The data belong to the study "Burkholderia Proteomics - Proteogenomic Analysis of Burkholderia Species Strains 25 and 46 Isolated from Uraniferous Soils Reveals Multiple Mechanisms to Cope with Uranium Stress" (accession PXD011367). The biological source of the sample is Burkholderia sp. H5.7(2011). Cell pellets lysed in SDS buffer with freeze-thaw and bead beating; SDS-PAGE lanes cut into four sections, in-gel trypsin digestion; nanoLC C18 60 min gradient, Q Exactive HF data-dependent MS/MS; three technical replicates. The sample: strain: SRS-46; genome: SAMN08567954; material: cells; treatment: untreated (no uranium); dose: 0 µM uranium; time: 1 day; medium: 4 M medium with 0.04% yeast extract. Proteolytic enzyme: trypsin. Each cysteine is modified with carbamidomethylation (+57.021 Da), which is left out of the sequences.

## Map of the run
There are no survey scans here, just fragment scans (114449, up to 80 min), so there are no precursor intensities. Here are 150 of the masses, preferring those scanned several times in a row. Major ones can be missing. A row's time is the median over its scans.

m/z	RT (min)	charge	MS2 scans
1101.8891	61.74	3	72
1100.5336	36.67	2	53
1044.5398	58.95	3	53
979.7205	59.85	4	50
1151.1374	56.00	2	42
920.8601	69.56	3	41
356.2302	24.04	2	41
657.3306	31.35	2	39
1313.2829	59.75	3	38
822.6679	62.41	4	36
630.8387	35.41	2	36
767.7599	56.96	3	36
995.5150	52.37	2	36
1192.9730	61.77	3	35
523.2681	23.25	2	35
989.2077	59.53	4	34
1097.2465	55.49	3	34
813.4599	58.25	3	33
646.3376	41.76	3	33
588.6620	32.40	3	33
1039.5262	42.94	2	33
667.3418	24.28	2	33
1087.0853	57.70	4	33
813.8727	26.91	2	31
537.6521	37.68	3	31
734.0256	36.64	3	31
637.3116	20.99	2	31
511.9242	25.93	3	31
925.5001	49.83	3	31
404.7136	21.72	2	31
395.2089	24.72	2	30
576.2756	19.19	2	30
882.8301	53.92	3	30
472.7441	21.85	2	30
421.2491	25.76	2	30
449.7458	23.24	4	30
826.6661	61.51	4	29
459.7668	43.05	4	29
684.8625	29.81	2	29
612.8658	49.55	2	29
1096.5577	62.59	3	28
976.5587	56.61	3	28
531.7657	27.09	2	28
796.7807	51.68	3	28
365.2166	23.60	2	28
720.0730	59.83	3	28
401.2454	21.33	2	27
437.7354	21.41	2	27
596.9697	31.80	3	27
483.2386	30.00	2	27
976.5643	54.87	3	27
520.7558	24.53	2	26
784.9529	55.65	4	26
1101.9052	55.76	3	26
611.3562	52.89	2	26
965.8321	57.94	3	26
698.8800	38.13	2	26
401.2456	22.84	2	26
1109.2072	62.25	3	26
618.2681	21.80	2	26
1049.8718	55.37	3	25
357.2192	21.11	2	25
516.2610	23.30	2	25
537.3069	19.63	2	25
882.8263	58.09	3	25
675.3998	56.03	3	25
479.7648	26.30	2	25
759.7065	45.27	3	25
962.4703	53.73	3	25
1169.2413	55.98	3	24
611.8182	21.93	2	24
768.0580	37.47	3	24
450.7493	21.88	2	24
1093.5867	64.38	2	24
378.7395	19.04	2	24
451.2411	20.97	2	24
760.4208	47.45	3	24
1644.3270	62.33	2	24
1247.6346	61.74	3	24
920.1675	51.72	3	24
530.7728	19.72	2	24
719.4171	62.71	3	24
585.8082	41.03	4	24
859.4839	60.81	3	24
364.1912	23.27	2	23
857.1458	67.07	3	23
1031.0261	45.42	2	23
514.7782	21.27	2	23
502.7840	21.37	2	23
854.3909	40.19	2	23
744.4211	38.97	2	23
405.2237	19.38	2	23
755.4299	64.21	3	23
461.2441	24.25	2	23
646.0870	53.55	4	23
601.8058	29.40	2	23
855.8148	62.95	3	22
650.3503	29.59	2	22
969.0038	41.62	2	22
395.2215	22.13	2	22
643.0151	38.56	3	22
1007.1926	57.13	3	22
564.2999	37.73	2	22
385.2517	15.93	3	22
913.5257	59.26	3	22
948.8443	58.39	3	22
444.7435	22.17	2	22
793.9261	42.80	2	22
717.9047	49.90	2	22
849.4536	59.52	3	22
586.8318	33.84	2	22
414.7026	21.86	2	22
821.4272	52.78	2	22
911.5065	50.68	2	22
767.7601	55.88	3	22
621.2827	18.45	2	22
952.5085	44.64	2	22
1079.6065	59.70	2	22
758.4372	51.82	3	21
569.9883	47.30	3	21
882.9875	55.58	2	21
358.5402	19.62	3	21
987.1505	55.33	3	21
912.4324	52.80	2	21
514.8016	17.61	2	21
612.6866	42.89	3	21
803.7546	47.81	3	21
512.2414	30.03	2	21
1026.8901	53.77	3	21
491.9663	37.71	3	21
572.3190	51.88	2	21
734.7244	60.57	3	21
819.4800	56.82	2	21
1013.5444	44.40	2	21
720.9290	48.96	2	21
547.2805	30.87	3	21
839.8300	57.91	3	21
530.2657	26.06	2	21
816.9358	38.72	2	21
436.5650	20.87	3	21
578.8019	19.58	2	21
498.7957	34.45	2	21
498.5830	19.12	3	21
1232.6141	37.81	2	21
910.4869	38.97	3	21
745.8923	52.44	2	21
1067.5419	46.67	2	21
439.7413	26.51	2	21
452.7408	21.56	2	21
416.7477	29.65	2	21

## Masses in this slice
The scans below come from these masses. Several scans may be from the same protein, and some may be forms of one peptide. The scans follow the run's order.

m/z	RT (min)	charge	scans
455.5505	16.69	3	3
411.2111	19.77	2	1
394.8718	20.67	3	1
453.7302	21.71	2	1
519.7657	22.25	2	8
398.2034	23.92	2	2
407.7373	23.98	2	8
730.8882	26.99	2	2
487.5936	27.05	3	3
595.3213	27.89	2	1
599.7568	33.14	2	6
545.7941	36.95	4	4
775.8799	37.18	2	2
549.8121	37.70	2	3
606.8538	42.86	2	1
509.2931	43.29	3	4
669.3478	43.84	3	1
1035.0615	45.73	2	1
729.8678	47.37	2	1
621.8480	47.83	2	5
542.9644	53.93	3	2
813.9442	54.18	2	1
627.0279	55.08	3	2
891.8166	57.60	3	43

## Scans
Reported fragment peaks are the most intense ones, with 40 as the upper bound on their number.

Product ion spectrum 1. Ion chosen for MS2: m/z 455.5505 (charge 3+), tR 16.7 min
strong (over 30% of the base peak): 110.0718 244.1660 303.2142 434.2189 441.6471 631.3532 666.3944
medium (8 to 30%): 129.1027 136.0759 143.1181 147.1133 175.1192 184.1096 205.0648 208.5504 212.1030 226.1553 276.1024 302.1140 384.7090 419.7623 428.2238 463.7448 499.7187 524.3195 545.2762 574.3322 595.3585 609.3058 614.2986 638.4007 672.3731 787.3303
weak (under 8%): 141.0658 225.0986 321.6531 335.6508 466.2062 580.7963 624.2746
First choice: M(ox)GAYASHGGVDKR, probability 99%
From: a variant or close relative of Alkyl hydroperoxide reductase AhpD (ahpD, A0A2S8IY08, Burkholderia cepacia)
Labelled peaks: 110.0718 = imm(H), 136.0759 = imm(Y), 141.0658 = b2-CH4SO, 175.1192 = y1, 205.0648 = b2, 212.1030 = b3-CH4SO, 225.0986 = internal SH, 276.1024 = b3, 303.2142 = y2, 384.7090 = y7++, 428.2238 = y8++, 434.2189 = prec-CH4SO+++, 463.7448 = y9++, 545.2762 = y10++, 574.3322 = y5, 580.7963 = y11++, 609.3058 = y12++, 631.3532 = y6

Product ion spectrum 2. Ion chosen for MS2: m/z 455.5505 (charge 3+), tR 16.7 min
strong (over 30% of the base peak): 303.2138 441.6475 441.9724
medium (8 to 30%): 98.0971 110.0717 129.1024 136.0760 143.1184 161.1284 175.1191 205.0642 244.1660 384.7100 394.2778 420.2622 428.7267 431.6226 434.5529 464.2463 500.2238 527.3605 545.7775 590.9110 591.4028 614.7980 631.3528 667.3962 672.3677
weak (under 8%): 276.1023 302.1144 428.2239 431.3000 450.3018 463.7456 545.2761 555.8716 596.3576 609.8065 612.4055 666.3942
Same precursor as scan 1 and at about the same time. The peaks in common include scan 1's b3, y1, y2, y6, y7++, y8++, y9++ and y10++.
First choice: M(ox)GAYASHGGVDKR, probability 99%
From: a variant or close relative of Alkyl hydroperoxide reductase AhpD (ahpD, A0A2S8IY08, Burkholderia cepacia)
Labelled peaks: 110.0717 = imm(H), 136.0760 = imm(Y), 175.1191 = y1, 205.0642 = b2, 276.1023 = b3, 303.2138 = y2, 384.7100 = y7++, 428.2239 = y8++, 463.7456 = y9++, 545.2761 = y10++, 631.3528 = y6

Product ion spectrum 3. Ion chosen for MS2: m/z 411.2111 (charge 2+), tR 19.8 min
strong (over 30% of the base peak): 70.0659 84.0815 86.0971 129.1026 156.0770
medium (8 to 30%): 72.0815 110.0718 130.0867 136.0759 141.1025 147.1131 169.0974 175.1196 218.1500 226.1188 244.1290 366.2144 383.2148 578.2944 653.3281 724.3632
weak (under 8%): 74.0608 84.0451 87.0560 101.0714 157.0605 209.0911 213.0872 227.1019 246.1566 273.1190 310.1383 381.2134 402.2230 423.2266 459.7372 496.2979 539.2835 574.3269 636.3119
First choice: KDPDPLH, probability 85%
From: DUF1857 family protein (DF015_32500, A0AB74CZ82, Burkholderia ubonensis)
Labelled peaks: 70.0659 = imm(P), 84.0815 = imm(K-NH3), 86.0971 = imm(L/I), 110.0718 = imm(H), 156.0770 = y1, 213.0872 = internal DP, 226.1188 = b2-H2O, 227.1019 = b2-NH3, 244.1290 = b2, 310.1383 = internal PDP, 366.2144 = y3, 423.2266 = internal PDPL, 578.2944 = y5

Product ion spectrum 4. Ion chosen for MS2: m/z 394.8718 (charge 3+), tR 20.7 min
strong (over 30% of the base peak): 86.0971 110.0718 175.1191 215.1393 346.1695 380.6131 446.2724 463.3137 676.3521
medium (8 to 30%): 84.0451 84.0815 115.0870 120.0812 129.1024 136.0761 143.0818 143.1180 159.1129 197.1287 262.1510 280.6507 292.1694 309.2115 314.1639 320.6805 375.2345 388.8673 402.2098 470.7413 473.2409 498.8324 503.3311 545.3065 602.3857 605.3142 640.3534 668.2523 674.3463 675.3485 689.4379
First choice: ELHYGHATVR, probability 99%
From: a variant or close relative of DUF1857 family protein (DF015_32500, A0AB74CZ82, Burkholderia ubonensis)
Labelled peaks: 84.0451 = imm(E-H2O), 86.0971 = imm(L/I), 110.0718 = imm(H), 136.0761 = imm(Y), 175.1191 = y1, 215.1393 = a2, 292.1694 = y5++, 314.1639 = y8+++, 320.6805 = y6++, 375.2345 = y3, 388.8673 = prec-H2O+++, 402.2098 = y7++, 446.2724 = y4, 470.7413 = y8++, 640.3534 = y6

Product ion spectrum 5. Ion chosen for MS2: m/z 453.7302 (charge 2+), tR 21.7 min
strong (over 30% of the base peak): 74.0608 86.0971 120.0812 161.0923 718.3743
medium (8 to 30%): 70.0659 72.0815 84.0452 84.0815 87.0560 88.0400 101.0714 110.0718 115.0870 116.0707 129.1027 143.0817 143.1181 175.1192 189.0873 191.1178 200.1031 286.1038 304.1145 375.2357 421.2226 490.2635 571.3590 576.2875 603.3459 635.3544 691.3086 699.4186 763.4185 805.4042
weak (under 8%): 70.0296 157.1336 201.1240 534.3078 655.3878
First choice: TSDIDTVR, probability 99%
From: DUF1857 family protein (DF015_32500, A0AB74CZ82, Burkholderia ubonensis)
Labelled peaks: 72.0815 = imm(V), 74.0608 = a1, 86.0971 = imm(L/I), 88.0400 = imm(D), 161.0923 = a2, 175.1192 = y1, 189.0873 = b2, 201.1240 = internal TV, 286.1038 = b3-H2O, 304.1145 = b3, 375.2357 = y3, 490.2635 = y4, 603.3459 = y5, 718.3743 = y6, 805.4042 = y7
Apparently also in the isolation window: AAGATIVM(ox)R [z=2] - 143.0817 = b2, 200.1031 = b3, 421.2226 = y3, 534.3078 = y4, 635.3544 = y5, 763.4185 = y7

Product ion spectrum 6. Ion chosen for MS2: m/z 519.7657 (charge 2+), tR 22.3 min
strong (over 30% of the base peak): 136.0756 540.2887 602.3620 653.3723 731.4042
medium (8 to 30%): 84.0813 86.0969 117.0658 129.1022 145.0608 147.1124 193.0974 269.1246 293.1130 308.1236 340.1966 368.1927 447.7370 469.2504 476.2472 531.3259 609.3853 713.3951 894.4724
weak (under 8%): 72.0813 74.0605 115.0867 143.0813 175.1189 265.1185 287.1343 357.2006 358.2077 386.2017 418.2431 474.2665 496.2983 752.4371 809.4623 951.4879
First choice: SGYEALRDK, probability 99%
From: Uncharacterized protein (WI38_29575, A0A102NXE3, Burkholderia ubonensis)
Labelled peaks: 84.0813 = imm(K-NH3), 86.0969 = imm(L/I), 117.0658 = a2, 129.1022 = y1-H2O, 136.0756 = imm(Y), 145.0608 = b2, 147.1124 = y1, 265.1185 = internal YE-CO, 293.1130 = internal YE, 308.1236 = b3, 357.2006 = y6-H2O++, 418.2431 = y3, 447.7370 = y7++, 476.2472 = y8++, 531.3259 = y4, 602.3620 = y5, 713.3951 = y6-H2O, 731.4042 = y6, 894.4724 = y7, 951.4879 = y8

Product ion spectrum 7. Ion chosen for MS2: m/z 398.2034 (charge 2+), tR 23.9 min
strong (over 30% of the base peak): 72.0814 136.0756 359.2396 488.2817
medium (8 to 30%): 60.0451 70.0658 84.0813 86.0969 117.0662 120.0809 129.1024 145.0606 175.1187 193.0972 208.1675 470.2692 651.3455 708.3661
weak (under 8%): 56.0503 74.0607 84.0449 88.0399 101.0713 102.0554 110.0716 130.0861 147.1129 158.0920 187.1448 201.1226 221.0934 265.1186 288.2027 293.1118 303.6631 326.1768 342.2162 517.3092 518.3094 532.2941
Relative to scan 6, this peptide measures about 243.12 Da lighter. The peaks in common include scan 6's b2. Shifted by that mass: scan 6's y3 to 175.1187 (y1 here), y4 to 288.2027 (y2 here), y5 to 359.2396 (y3 here), y6 to 488.2817 (y4 here), y7 to 651.3455 (y5 here).
First choice: SGYEALR, probability 99%
From: Uncharacterized protein (WI38_29575, A0A102NXE3, Burkholderia ubonensis)
Labelled peaks: 60.0451 = a1, 84.0449 = imm(E-H2O), 86.0969 = imm(L/I), 102.0554 = imm(E), 117.0662 = a2, 136.0756 = imm(Y), 145.0606 = b2, 158.0920 = y1-NH3, 175.1187 = y1, 193.0972 = internal GY-CO, 221.0934 = internal GY, 265.1186 = internal YE-CO, 288.2027 = y2, 293.1118 = internal YE, 326.1768 = y5++, 342.2162 = y3-NH3, 359.2396 = y3, 470.2692 = y4-H2O, 488.2817 = y4, 651.3455 = y5, 708.3661 = y6

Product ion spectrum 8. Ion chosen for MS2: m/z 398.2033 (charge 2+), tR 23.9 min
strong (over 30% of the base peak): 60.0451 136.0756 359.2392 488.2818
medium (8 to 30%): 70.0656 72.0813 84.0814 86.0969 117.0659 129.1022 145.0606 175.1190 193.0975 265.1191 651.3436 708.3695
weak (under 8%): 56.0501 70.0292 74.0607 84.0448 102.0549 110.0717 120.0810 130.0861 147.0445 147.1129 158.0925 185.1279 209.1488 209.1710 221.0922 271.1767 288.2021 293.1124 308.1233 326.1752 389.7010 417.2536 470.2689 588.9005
The same precursor as scan 7 and at about the same time. Recurring here: scan 7's b2, y1, y2, y3, y4, y5, y5++ and y6.
First choice: SGYEALR, probability 99%
From: Uncharacterized protein (WI38_29575, A0A102NXE3, Burkholderia ubonensis)
Labelled peaks: 60.0451 = a1, 84.0448 = imm(E-H2O), 86.0969 = imm(L/I), 102.0549 = imm(E), 117.0659 = a2, 136.0756 = imm(Y), 145.0606 = b2, 158.0925 = y1-NH3, 175.1190 = y1, 185.1279 = internal AL, 193.0975 = internal GY-CO, 221.0922 = internal GY, 265.1191 = internal YE-CO, 271.1767 = y2-NH3, 288.2021 = y2, 293.1124 = internal YE, 308.1233 = b3, 326.1752 = y5++, 359.2392 = y3, 470.2689 = y4-H2O, 488.2818 = y4, 651.3436 = y5, 708.3695 = y6

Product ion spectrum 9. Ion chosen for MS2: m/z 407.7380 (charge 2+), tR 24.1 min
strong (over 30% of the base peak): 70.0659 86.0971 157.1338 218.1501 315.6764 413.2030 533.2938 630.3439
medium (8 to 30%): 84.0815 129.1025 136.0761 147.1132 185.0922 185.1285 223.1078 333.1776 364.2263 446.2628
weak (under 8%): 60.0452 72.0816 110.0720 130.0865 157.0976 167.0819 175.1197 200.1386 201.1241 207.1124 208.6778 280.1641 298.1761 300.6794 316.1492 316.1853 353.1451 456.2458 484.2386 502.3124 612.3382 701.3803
First choice: LAPSIDAK, probability 50%; alternatively LAPSLDAK, probability 50%
From: Uncharacterized protein (WM16_11105, A0A107I5F3, Burkholderia ubonensis)
Labelled peaks, assuming the first: 60.0452 = imm(S), 70.0659 = imm(P), 84.0815 = imm(K-NH3), 86.0971 = imm(L/I), 129.1025 = y1-H2O, 130.0865 = y1-NH3, 147.1132 = y1, 157.0976 = internal PS-CO, 157.1338 = a2, 167.0819 = internal PS-H2O, 185.0922 = internal PS, 185.1285 = b2, 200.1386 = y2-H2O, 201.1241 = y2-NH3, 218.1501 = y2, 280.1641 = internal PSI-H2O, 298.1761 = internal PSI, 315.6764 = y6++, 316.1492 = y3-NH3, 333.1776 = y3, 413.2030 = internal PSID, 446.2628 = y4, 484.2386 = internal PSIDA, 533.2938 = y5, 612.3382 = y6-H2O, 630.3439 = y6, 701.3803 = y7

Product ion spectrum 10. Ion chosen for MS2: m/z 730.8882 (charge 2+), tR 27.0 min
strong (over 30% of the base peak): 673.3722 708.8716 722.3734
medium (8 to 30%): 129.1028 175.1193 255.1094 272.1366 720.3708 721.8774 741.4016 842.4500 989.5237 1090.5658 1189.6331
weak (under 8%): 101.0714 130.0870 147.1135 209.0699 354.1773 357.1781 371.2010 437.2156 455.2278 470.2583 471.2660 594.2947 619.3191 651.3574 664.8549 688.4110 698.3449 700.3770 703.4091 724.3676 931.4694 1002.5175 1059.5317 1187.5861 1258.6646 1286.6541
First choice: DRVTFTPNQQVR, probability 99%
From: DUF1857 family protein (DF015_32500, A0AB74CZ82, Burkholderia ubonensis)
Labelled peaks: 101.0714 = imm(Q), 175.1193 = y1, 255.1094 = b2-NH3, 272.1366 = b2, 354.1773 = b3-NH3, 371.2010 = b3, 455.2278 = b4-NH3, 594.2947 = b10++, 619.3191 = b5, 664.8549 = y11-NH3++, 673.3722 = y11++, 720.3708 = b6, 721.8774 = prec-H2O++, 722.3734 = prec-NH3++, 724.3676 = y6-NH3, 741.4016 = y6, 842.4500 = y7, 931.4694 = b8, 989.5237 = y8, 1059.5317 = b9, 1090.5658 = y9, 1187.5861 = b10, 1189.6331 = y10, 1258.6646 = a11, 1286.6541 = b11

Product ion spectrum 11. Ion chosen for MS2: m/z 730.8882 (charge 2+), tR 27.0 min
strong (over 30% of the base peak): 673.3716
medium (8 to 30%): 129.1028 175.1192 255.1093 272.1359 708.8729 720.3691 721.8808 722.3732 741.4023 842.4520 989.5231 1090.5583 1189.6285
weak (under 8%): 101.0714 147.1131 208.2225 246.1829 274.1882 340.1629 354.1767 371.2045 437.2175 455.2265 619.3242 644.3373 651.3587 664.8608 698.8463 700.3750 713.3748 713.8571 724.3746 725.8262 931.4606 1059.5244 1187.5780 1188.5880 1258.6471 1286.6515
The same precursor as scan 10 and at about the same time. Recurring here: that scan's b11, y1, y6, y7, y8, y9, y10 and y11++.
First choice: DRVTFTPNQQVR, probability 99%
From: DUF1857 family protein (DF015_32500, A0AB74CZ82, Burkholderia ubonensis)
Labelled peaks: 101.0714 = imm(Q), 175.1192 = y1, 255.1093 = b2-NH3, 272.1359 = b2, 274.1882 = y2, 340.1629 = internal PNQ, 354.1767 = b3-NH3, 371.2045 = b3, 455.2265 = b4-NH3, 619.3242 = b5, 664.8608 = y11-NH3++, 673.3716 = y11++, 720.3691 = b6, 721.8808 = prec-H2O++, 722.3732 = prec-NH3++, 724.3746 = y6-NH3, 741.4023 = y6, 842.4520 = y7, 931.4606 = b8, 989.5231 = y8, 1059.5244 = b9, 1090.5583 = y9, 1187.5780 = b10, 1188.5880 = b10 M+1, 1189.6285 = y10, 1286.6515 = b11

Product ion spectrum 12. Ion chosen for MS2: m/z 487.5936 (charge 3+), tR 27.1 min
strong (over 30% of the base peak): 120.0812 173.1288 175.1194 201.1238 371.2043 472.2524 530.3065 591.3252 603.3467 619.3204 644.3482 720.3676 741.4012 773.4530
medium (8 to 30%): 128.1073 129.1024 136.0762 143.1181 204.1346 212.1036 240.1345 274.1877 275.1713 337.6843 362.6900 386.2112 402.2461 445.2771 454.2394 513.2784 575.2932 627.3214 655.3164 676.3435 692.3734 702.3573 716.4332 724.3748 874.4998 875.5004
The same neutral mass as scan 10, in a different charge state and at about the same time. Recurring here: that scan's b3, b5, b6, y1 and y6.
First choice: DRVTFTPNQQVR, probability 99%
From: DUF1857 family protein (DF015_32500, A0AB74CZ82, Burkholderia ubonensis)
Labelled peaks: 120.0812 = imm(F), 175.1194 = y1, 212.1036 = internal PN, 274.1877 = y2, 362.6900 = y6-NH3++, 371.2043 = b3, 402.2461 = y3, 454.2394 = b4-H2O, 472.2524 = b4, 513.2784 = y4-NH3, 530.3065 = y4, 591.3252 = a5, 619.3204 = b5, 627.3214 = y5-NH3, 644.3482 = y5, 692.3734 = a6, 702.3573 = b6-H2O, 720.3676 = b6, 724.3748 = y6-NH3, 741.4012 = y6
Apparently also in the isolation window: VTGIGTGIAGK [z=2] - 201.1238 = b2, 204.1346 = y2, 275.1713 = y3, 445.2771 = y5, 603.3467 = y7, 716.4332 = y8, 773.4530 = y9, 874.4998 = y10

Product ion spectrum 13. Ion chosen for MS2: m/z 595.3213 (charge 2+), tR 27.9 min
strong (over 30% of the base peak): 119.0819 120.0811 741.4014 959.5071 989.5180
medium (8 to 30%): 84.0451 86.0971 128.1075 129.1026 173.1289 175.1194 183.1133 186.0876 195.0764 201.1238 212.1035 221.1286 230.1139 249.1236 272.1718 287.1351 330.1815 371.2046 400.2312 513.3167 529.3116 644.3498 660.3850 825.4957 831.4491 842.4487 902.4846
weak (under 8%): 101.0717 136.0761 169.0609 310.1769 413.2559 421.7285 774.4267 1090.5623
Relative to scan 12, the neutral mass is about 271.13 Da lighter. The peaks in common include scan 12's y1, y5 and y6. Moved by the same mass: that scan's b4 to 201.1238 (b2 here).
First choice: VTFTPNQQVR, probability 99%
From: DUF1857 family protein (DF015_32500, A0AB74CZ82, Burkholderia ubonensis)
Labelled peaks: 84.0451 = imm(Q-NH3), 101.0717 = imm(Q), 120.0811 = imm(F), 173.1289 = a2, 175.1194 = y1, 183.1133 = b2-H2O, 201.1238 = b2, 212.1035 = internal PN, 221.1286 = internal TF-CO, 249.1236 = internal TF, 330.1815 = b3-H2O, 371.2046 = y6++, 421.7285 = y7++, 644.3498 = y5, 741.4014 = y6, 842.4487 = y7, 989.5180 = y8, 1090.5623 = y9

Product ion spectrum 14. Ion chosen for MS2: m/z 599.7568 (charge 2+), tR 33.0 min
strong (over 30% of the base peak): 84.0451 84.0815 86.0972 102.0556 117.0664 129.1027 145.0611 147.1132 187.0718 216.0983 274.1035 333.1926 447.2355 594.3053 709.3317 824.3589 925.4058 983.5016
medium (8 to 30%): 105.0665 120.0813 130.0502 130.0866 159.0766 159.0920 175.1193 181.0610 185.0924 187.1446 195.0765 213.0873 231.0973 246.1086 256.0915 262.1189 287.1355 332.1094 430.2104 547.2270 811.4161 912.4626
First choice: SGETDDFNWK, probability 99%
From: Uncharacterized protein (WM16_11105, A0A107I5F3, Burkholderia ubonensis)
Labelled peaks: 84.0451 = imm(E-H2O), 84.0815 = imm(K-NH3), 102.0556 = imm(E), 117.0664 = a2, 120.0813 = imm(F), 129.1027 = y1-H2O, 130.0866 = y1-NH3, 145.0611 = b2, 147.1132 = y1, 159.0766 = internal GE-CO, 159.0920 = imm(W), 187.0718 = internal GE, 213.0873 = internal ET-H2O, 231.0973 = internal ET, 246.1086 = a3, 256.0915 = b3-H2O, 262.1189 = internal FN, 274.1035 = b3, 332.1094 = internal TDD, 333.1926 = y2, 430.2104 = y3-NH3, 447.2355 = y3, 594.3053 = y4, 709.3317 = y5, 824.3589 = y6, 925.4058 = y7

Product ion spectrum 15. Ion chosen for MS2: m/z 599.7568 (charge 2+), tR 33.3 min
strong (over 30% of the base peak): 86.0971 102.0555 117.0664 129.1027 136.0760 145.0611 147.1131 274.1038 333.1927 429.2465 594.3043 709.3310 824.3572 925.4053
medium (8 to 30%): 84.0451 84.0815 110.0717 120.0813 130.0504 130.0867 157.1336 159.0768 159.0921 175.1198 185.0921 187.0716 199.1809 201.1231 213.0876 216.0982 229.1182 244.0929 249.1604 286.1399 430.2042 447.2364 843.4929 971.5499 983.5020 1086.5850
Same precursor as scan 14 and at about the same time. Shared peaks include scan 14's b3, y1, y2, y3, y4, y5, y6 and y7.
First choice: SGETDDFNWK, probability 99%
From: Uncharacterized protein (WM16_11105, A0A107I5F3, Burkholderia ubonensis)
Labelled peaks: 84.0451 = imm(E-H2O), 84.0815 = imm(K-NH3), 102.0555 = imm(E), 117.0664 = a2, 120.0813 = imm(F), 129.1027 = y1-H2O, 130.0867 = y1-NH3, 145.0611 = b2, 147.1131 = y1, 159.0768 = internal GE-CO, 159.0921 = imm(W), 187.0716 = internal GE, 274.1038 = b3, 333.1927 = y2, 447.2364 = y3, 594.3043 = y4, 709.3310 = y5, 824.3572 = y6, 925.4053 = y7

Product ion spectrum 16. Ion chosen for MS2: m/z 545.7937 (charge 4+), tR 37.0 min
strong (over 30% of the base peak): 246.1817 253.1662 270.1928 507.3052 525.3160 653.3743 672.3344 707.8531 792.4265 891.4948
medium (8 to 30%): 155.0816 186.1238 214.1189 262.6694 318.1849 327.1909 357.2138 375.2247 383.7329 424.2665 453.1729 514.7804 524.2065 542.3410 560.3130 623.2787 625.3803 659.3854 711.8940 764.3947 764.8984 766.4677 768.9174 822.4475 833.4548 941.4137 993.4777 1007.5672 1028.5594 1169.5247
First choice: no confident match

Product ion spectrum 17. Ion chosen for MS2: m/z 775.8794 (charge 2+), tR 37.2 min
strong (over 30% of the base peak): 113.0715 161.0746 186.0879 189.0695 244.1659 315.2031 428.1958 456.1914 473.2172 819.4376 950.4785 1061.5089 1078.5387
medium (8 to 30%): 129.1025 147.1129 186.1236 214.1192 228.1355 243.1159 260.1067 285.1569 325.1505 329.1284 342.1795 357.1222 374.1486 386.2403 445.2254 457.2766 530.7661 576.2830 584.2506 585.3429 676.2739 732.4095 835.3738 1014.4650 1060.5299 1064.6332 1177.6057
First choice: GMANVQMSFQAAAPK, probability 99%
From: Uncharacterized protein (WM16_11105, A0A107I5F3, Burkholderia ubonensis)
Labelled peaks: 129.1025 = y1-H2O, 147.1129 = y1, 161.0746 = a2, 186.0879 = internal AN, 186.1236 = internal NV-CO, 189.0695 = b2, 214.1192 = internal NV, 228.1355 = internal VQ, 244.1659 = y2, 260.1067 = b3, 285.1569 = internal ANV, 315.2031 = y3, 342.1795 = internal NVQ, 357.1222 = b4-NH3, 374.1486 = b4, 386.2403 = y4, 445.2254 = a5, 456.1914 = b5-NH3, 457.2766 = y5, 473.2172 = b5, 530.7661 = y10-H2O++, 584.2506 = b6-NH3, 732.4095 = y7, 819.4376 = y8, 950.4785 = y9, 1060.5299 = y10-H2O, 1061.5089 = y10-NH3, 1078.5387 = y10, 1177.6057 = y11

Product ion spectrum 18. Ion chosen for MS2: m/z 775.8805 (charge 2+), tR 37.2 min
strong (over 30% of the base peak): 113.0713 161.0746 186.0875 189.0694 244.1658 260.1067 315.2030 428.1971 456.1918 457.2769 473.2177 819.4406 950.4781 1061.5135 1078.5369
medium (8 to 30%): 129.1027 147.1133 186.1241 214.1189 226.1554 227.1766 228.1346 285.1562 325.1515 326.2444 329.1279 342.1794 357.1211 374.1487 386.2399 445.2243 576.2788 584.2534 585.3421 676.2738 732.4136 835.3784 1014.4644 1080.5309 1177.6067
The same precursor as scan 17 and at about the same time. Shared peaks include scan 17's y2, y3, y4, y5, y8, y9, y10 and y11.
First choice: GMANVQMSFQAAAPK, probability 99%
From: Uncharacterized protein (WM16_11105, A0A107I5F3, Burkholderia ubonensis)
Labelled peaks: 129.1027 = y1-H2O, 147.1133 = y1, 161.0746 = a2, 186.0875 = internal AN, 186.1241 = internal NV-CO, 189.0694 = b2, 214.1189 = internal NV, 226.1554 = y2-H2O, 228.1346 = internal VQ, 244.1658 = y2, 260.1067 = b3, 285.1562 = internal ANV, 315.2030 = y3, 342.1794 = internal NVQ, 357.1211 = b4-NH3, 374.1487 = b4, 386.2399 = y4, 445.2243 = a5, 456.1918 = b5-NH3, 457.2769 = y5, 473.2177 = b5, 584.2534 = b6-NH3, 585.3421 = y6, 819.4406 = y8, 950.4781 = y9, 1061.5135 = y10-NH3, 1078.5369 = y10, 1177.6067 = y11

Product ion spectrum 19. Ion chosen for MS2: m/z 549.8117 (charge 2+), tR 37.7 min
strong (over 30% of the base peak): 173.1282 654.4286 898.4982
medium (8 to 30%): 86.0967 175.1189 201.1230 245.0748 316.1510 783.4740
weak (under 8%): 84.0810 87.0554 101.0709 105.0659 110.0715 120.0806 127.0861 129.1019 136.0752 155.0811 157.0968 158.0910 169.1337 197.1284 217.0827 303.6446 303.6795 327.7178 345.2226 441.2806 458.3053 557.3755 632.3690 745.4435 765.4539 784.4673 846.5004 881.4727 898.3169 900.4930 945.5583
First choice: SIDEPVIGLR, probability 99%
From: Cytochrome d terminal oxidase subunit 1 (C5615_35375, A0A2S8I306, Burkholderia cepacia)
Labelled peaks: 86.0967 = imm(L/I), 158.0910 = y1-NH3, 169.1337 = internal PV-CO, 173.1282 = a2, 175.1189 = y1, 197.1284 = internal PV, 201.1230 = b2, 217.0827 = internal DE-CO, 245.0748 = internal DE, 316.1510 = b3, 327.7178 = y6++, 345.2226 = y3, 441.2806 = y4-NH3, 458.3053 = y4, 557.3755 = y5, 654.4286 = y6, 765.4539 = y7-H2O, 783.4740 = y7, 881.4727 = y8-NH3, 898.4982 = y8

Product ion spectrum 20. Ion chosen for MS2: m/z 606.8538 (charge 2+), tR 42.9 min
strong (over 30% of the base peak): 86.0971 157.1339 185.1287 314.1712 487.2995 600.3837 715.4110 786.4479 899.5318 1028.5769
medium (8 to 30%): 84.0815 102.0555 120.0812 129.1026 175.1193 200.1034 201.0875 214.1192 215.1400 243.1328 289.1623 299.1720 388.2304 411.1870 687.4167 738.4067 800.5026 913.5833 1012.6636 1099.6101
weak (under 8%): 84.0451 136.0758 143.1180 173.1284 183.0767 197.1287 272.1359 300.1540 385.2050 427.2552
First choice: LAELADLVVNR, probability 99%
From: Geranyl transferase (WS90_27395, A0A118KDX6, Burkholderia cepacia)
Labelled peaks: 84.0451 = imm(E-H2O), 86.0971 = imm(L/I), 102.0555 = imm(E), 157.1339 = a2, 175.1193 = y1, 183.0767 = internal AE-H2O, 185.1287 = b2, 201.0875 = internal AE, 214.1192 = internal VN, 215.1400 = internal EL-CO, 243.1328 = internal EL, 272.1359 = y2-NH3, 289.1623 = y2, 300.1540 = internal LAD, 314.1712 = b3, 388.2304 = y3, 427.2552 = b4, 487.2995 = y4, 600.3837 = y5, 715.4110 = y6, 786.4479 = y7, 899.5318 = y8, 1028.5769 = y9, 1099.6101 = y10

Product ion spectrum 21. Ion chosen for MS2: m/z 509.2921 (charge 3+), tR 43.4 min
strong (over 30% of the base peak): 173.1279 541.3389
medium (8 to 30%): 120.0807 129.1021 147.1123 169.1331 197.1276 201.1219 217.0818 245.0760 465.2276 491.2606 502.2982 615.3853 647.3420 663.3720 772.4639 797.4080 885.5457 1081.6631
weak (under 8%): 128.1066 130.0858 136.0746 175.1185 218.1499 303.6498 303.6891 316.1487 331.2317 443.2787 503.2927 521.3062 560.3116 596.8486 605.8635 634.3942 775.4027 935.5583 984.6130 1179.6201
Compared with scan 19, this peptide measures about 427.25 Da heavier. Shared peaks include scan 19's b2 and b3. Moved by the same mass, divided by the ion's charge: that scan's y3 to 772.4639 (y7 here), y4 to 885.5457 (y8 here), y5 to 984.6130 (y9 here), y6 to 1081.6631 (y10 here), y6++ to 541.3389 (y10++ here).
First choice: SIDEPVIGLRDLAK, probability 99%
From: Cytochrome d terminal oxidase subunit 1 (C5615_35375, A0A2S8I306, Burkholderia cepacia)
Labelled peaks: 129.1021 = y1-H2O, 130.0858 = y1-NH3, 147.1123 = y1, 169.1331 = internal PV-CO, 173.1279 = a2, 197.1276 = internal PV, 201.1219 = b2, 217.0818 = internal DE-CO, 218.1499 = y2, 245.0760 = internal DE, 316.1487 = b3, 331.2317 = y3, 443.2787 = y8++, 503.2927 = prec-H2O+++, 541.3389 = y10++, 596.8486 = y11-H2O++, 605.8635 = y11++, 663.3720 = y12++, 772.4639 = y7, 885.5457 = y8, 984.6130 = y9, 1081.6631 = y10

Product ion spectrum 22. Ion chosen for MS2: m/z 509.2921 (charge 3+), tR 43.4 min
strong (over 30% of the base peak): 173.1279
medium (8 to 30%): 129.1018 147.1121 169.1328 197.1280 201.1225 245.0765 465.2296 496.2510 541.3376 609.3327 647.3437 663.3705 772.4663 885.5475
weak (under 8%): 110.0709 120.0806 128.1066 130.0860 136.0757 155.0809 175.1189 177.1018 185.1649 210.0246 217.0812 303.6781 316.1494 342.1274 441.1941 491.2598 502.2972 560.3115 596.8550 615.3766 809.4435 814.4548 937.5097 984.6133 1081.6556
The same precursor as scan 21 and at about the same time. Recurring here: scan 21's b3, y1, y7, y8, y9, y10, y10++ and y12++.
First choice: SIDEPVIGLRDLAK, probability 99%
From: Cytochrome d terminal oxidase subunit 1 (C5615_35375, A0A2S8I306, Burkholderia cepacia)
Labelled peaks: 129.1018 = y1-H2O, 130.0860 = y1-NH3, 147.1121 = y1, 169.1328 = internal PV-CO, 173.1279 = a2, 197.1280 = internal PV, 201.1225 = b2, 217.0812 = internal DE-CO, 245.0765 = internal DE, 316.1494 = b3, 342.1274 = internal DEP, 441.1941 = internal DEPV, 541.3376 = y10++, 596.8550 = y11-H2O++, 663.3705 = y12++, 772.4663 = y7, 885.5475 = y8, 984.6133 = y9, 1081.6556 = y10

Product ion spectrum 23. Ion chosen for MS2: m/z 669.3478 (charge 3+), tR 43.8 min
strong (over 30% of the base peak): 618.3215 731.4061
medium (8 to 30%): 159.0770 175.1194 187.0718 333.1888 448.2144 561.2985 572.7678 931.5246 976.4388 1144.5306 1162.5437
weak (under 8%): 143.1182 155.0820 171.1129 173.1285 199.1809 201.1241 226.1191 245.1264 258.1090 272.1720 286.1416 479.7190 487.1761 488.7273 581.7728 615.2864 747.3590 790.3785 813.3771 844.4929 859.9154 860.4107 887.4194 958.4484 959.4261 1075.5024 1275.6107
First choice: DAANDKPTYVSILGLDASR, probability 99%
From: Geranyl transferase (WS90_27395, A0A118KDX6, Burkholderia cepacia)
Labelled peaks: 143.1182 = internal LG-CO, 159.0770 = a2, 171.1129 = internal LG, 173.1285 = internal SI-CO, 175.1194 = y1, 187.0718 = b2, 201.1241 = internal SI, 245.1264 = y2-NH3, 258.1090 = b3, 286.1416 = internal GLD, 333.1888 = y3, 448.2144 = y4, 479.7190 = b9-H2O++, 487.1761 = b5, 488.7273 = b9++, 561.2985 = y5, 572.7678 = b11-H2O++, 581.7728 = b11++, 618.3215 = y6, 731.4061 = y7, 813.3771 = b8, 844.4929 = y8, 931.5246 = y9, 959.4261 = b9-NH3, 976.4388 = b9, 1075.5024 = b10, 1144.5306 = b11-H2O, 1162.5437 = b11, 1275.6107 = b12

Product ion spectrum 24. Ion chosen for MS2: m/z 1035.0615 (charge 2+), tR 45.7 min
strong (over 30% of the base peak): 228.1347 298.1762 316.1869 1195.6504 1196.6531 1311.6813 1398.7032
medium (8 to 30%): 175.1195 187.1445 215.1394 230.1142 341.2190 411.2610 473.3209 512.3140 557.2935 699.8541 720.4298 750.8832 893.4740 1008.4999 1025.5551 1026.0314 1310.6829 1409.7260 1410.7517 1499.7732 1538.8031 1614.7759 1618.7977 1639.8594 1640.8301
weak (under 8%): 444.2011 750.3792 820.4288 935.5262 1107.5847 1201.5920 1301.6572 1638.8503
First choice: no peptide assigned

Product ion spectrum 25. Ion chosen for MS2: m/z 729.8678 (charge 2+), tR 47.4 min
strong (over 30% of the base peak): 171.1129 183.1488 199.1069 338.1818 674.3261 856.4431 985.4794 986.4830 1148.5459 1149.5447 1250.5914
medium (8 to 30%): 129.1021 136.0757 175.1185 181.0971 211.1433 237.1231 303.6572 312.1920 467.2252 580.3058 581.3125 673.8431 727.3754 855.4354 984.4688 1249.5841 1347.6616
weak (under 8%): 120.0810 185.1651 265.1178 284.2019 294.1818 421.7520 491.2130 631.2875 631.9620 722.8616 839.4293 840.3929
First choice: LPTYEQFLEYR, probability 99%
From: ABC transporter ATPase (C5615_16495, A0A2S8IRN4, Burkholderia cepacia)
Labelled peaks: 120.0810 = imm(F), 136.0757 = imm(Y), 175.1185 = y1, 183.1488 = a2, 211.1433 = b2, 294.1818 = b3-H2O, 312.1920 = b3, 338.1818 = y2, 467.2252 = y3, 491.2130 = internal PTYE, 580.3058 = y4, 727.3754 = y5, 855.4354 = y6, 984.4688 = y7

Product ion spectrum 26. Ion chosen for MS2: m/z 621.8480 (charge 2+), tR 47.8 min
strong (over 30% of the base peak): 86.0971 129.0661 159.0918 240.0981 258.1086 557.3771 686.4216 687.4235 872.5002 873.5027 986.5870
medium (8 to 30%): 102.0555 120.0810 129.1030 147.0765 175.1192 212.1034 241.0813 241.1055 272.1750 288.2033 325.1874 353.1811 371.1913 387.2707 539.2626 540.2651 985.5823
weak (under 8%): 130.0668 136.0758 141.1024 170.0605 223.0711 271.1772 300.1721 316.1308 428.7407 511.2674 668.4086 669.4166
First choice: EQLWEGLVLR, probability 99%
From: DUF1857 family protein (DF015_32500, A0AB74CZ82, Burkholderia ubonensis)
Labelled peaks: 86.0971 = imm(L/I), 102.0555 = a1, 159.0918 = imm(W), 175.1192 = y1, 240.0981 = b2-H2O, 241.0813 = b2-NH3, 258.1086 = b2, 271.1772 = y2-NH3, 272.1750 = internal LW-CO, 288.2033 = y2, 300.1721 = internal LW, 316.1308 = internal WE, 353.1811 = b3-H2O, 371.1913 = b3, 387.2707 = y3, 539.2626 = b4-H2O, 557.3771 = y5, 668.4086 = y6-H2O, 686.4216 = y6, 872.5002 = y7, 985.5823 = y8

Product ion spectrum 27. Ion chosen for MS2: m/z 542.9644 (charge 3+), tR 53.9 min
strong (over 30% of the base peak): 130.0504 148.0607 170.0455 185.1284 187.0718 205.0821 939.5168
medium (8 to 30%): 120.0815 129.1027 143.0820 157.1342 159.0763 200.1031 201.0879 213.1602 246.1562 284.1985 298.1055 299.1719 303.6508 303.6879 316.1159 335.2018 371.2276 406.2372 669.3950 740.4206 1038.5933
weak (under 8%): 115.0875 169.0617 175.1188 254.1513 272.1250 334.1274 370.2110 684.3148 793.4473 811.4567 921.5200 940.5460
First choice: IASVINAAAQVIAAEGE, probability 99%
From: Alkyl hydroperoxide reductase AhpD (ahpD, A0A2S8IY08, Burkholderia cepacia)
Labelled peaks: 115.0875 = internal AA-CO, 130.0504 = y1-H2O, 143.0820 = internal AA, 148.0607 = y1, 157.1342 = a2, 159.0763 = internal AS, 185.1284 = b2, 187.0718 = y2-H2O, 200.1031 = internal AQ, 201.0879 = internal AE, 205.0821 = y2, 213.1602 = internal VI, 254.1513 = b3-H2O, 272.1250 = internal AAE, 284.1985 = internal VIA, 299.1719 = internal INA, 316.1159 = y3-H2O, 334.1274 = y3, 370.2110 = internal INAA, 371.2276 = b4, 669.3950 = b7, 740.4206 = b8, 793.4473 = b9-H2O, 811.4567 = b9, 921.5200 = b10-H2O, 939.5168 = b10, 1038.5933 = b11

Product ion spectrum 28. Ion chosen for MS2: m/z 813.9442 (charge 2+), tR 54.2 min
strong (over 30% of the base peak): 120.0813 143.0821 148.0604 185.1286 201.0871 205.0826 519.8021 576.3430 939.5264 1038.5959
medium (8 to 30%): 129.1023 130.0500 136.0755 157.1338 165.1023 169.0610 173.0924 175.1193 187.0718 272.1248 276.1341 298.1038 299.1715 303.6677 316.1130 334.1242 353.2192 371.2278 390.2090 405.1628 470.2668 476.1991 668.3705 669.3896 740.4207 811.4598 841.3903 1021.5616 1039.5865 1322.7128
The same neutral mass as scan 27, at another charge and at about the same time. Shared peaks include scan 27's b7, b8, b9, b10, b11, y1, y2 and y3.
First choice: IASVINAAAQVIAAEGE, probability 99%
From: Alkyl hydroperoxide reductase AhpD (ahpD, A0A2S8IY08, Burkholderia cepacia)
Labelled peaks: 130.0500 = y1-H2O, 143.0821 = internal AA, 148.0604 = y1, 157.1338 = a2, 173.0924 = internal AE-CO, 185.1286 = b2, 187.0718 = y2-H2O, 201.0871 = internal AE, 205.0826 = y2, 272.1248 = internal AAE, 299.1715 = internal INA, 316.1130 = y3-H2O, 334.1242 = y3, 353.2192 = b4-H2O, 371.2278 = b4, 405.1628 = y4, 476.1991 = y5, 669.3896 = b7, 740.4207 = b8, 811.4598 = b9, 939.5264 = b10, 1021.5616 = b11-NH3, 1038.5959 = b11

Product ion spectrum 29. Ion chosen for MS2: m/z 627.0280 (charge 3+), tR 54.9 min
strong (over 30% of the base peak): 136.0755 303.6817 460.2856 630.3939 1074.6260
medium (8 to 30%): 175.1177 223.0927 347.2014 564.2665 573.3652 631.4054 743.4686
First choice: TDYAIKIPYALGLIATR, probability 99%
From: Cytochrome d terminal oxidase subunit 1 (C5615_35375, A0A2S8I306, Burkholderia cepacia)
Labelled peaks: 136.0755 = imm(Y), 175.1177 = y1, 347.2014 = y3, 460.2856 = y4, 564.2665 = b5, 573.3652 = y5, 630.3939 = y6, 743.4686 = y7, 1074.6260 = y10

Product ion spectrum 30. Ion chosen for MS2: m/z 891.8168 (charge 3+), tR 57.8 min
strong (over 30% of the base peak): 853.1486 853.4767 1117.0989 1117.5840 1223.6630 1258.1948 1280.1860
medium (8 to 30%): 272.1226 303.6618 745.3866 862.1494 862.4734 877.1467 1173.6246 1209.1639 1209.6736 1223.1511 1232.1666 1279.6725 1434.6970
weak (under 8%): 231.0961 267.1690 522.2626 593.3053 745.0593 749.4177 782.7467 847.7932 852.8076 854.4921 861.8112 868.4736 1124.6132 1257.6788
First choice: unknown

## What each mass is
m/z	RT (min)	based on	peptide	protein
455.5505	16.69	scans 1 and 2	M(ox)GAYASHGGVDKR	a variant or close relative of ahpD
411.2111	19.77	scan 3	KDPDPLH	DUF1857 family protein (A0AB74CZ82)
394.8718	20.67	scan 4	ELHYGHATVR	a variant or close relative of DUF1857 family protein (A0AB74CZ82)
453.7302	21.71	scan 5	TSDIDTVR	DUF1857 family protein (A0AB74CZ82)
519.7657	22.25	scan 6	SGYEALRDK	Uncharacterized protein (A0A102NXE3)
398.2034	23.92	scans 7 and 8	SGYEALR	Uncharacterized protein (A0A102NXE3)
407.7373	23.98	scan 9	LAPSIDAK (I or L uncertain)	Uncharacterized protein (A0A107I5F3)
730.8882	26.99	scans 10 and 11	DRVTFTPNQQVR	DUF1857 family protein (A0AB74CZ82)
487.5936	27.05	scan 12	DRVTFTPNQQVR	DUF1857 family protein (A0AB74CZ82)
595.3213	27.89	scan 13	VTFTPNQQVR	DUF1857 family protein (A0AB74CZ82)
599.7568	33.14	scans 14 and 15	SGETDDFNWK	Uncharacterized protein (A0A107I5F3)
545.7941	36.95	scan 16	unknown	-
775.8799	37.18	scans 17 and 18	GMANVQMSFQAAAPK	Uncharacterized protein (A0A107I5F3)
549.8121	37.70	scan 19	SIDEPVIGLR	Cytochrome d terminal oxidase subunit 1 (A0A2S8I306)
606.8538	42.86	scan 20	LAELADLVVNR	Geranyl transferase (A0A118KDX6)
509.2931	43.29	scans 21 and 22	SIDEPVIGLRDLAK	Cytochrome d terminal oxidase subunit 1 (A0A2S8I306)
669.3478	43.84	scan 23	DAANDKPTYVSILGLDASR	Geranyl transferase (A0A118KDX6)
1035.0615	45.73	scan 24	unknown	-
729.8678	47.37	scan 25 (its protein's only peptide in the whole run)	LPTYEQFLEYR	ABC transporter ATPase (A0A2S8IRN4) (rests on one peptide)
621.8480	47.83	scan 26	EQLWEGLVLR	DUF1857 family protein (A0AB74CZ82)
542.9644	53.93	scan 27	IASVINAAAQVIAAEGE	ahpD
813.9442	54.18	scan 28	IASVINAAAQVIAAEGE	ahpD
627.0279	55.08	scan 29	TDYAIKIPYALGLIATR	Cytochrome d terminal oxidase subunit 1 (A0A2S8I306)
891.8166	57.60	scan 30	unknown	-

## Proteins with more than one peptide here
- Scans 1, 2, 27 and 28: 2 peptides of Alkyl hydroperoxide reductase AhpD (ahpD, A0A2S8IY08, Burkholderia cepacia) or of its close relatives.
- Scans 3, 4, 5, 10, 11, 12, 13 and 26: 6 peptides of DUF1857 family protein (DF015_32500, A0AB74CZ82, Burkholderia ubonensis) or of its close relatives.
- Scans 6, 7 and 8: 2 peptides of Uncharacterized protein (WI38_29575, A0A102NXE3, Burkholderia ubonensis). These scans cover residues 64-72 of its 83 residues.
- Scans 9, 14, 15, 17 and 18: 3 peptides of Uncharacterized protein (WM16_11105, A0A107I5F3, Burkholderia ubonensis). These scans cover residues 65-74 and 110-132 of its 183 residues.
- Scans 19, 21, 22 and 29: 3 peptides of Cytochrome d terminal oxidase subunit 1 (C5615_35375, A0A2S8I306, Burkholderia cepacia). These scans cover residues 284-314 of its 526 residues.
- Scans 20 and 23: 2 peptides of Geranyl transferase (WS90_27395, A0A118KDX6, Burkholderia cepacia). These scans cover residues 240-258 and 282-292 of its 294 residues.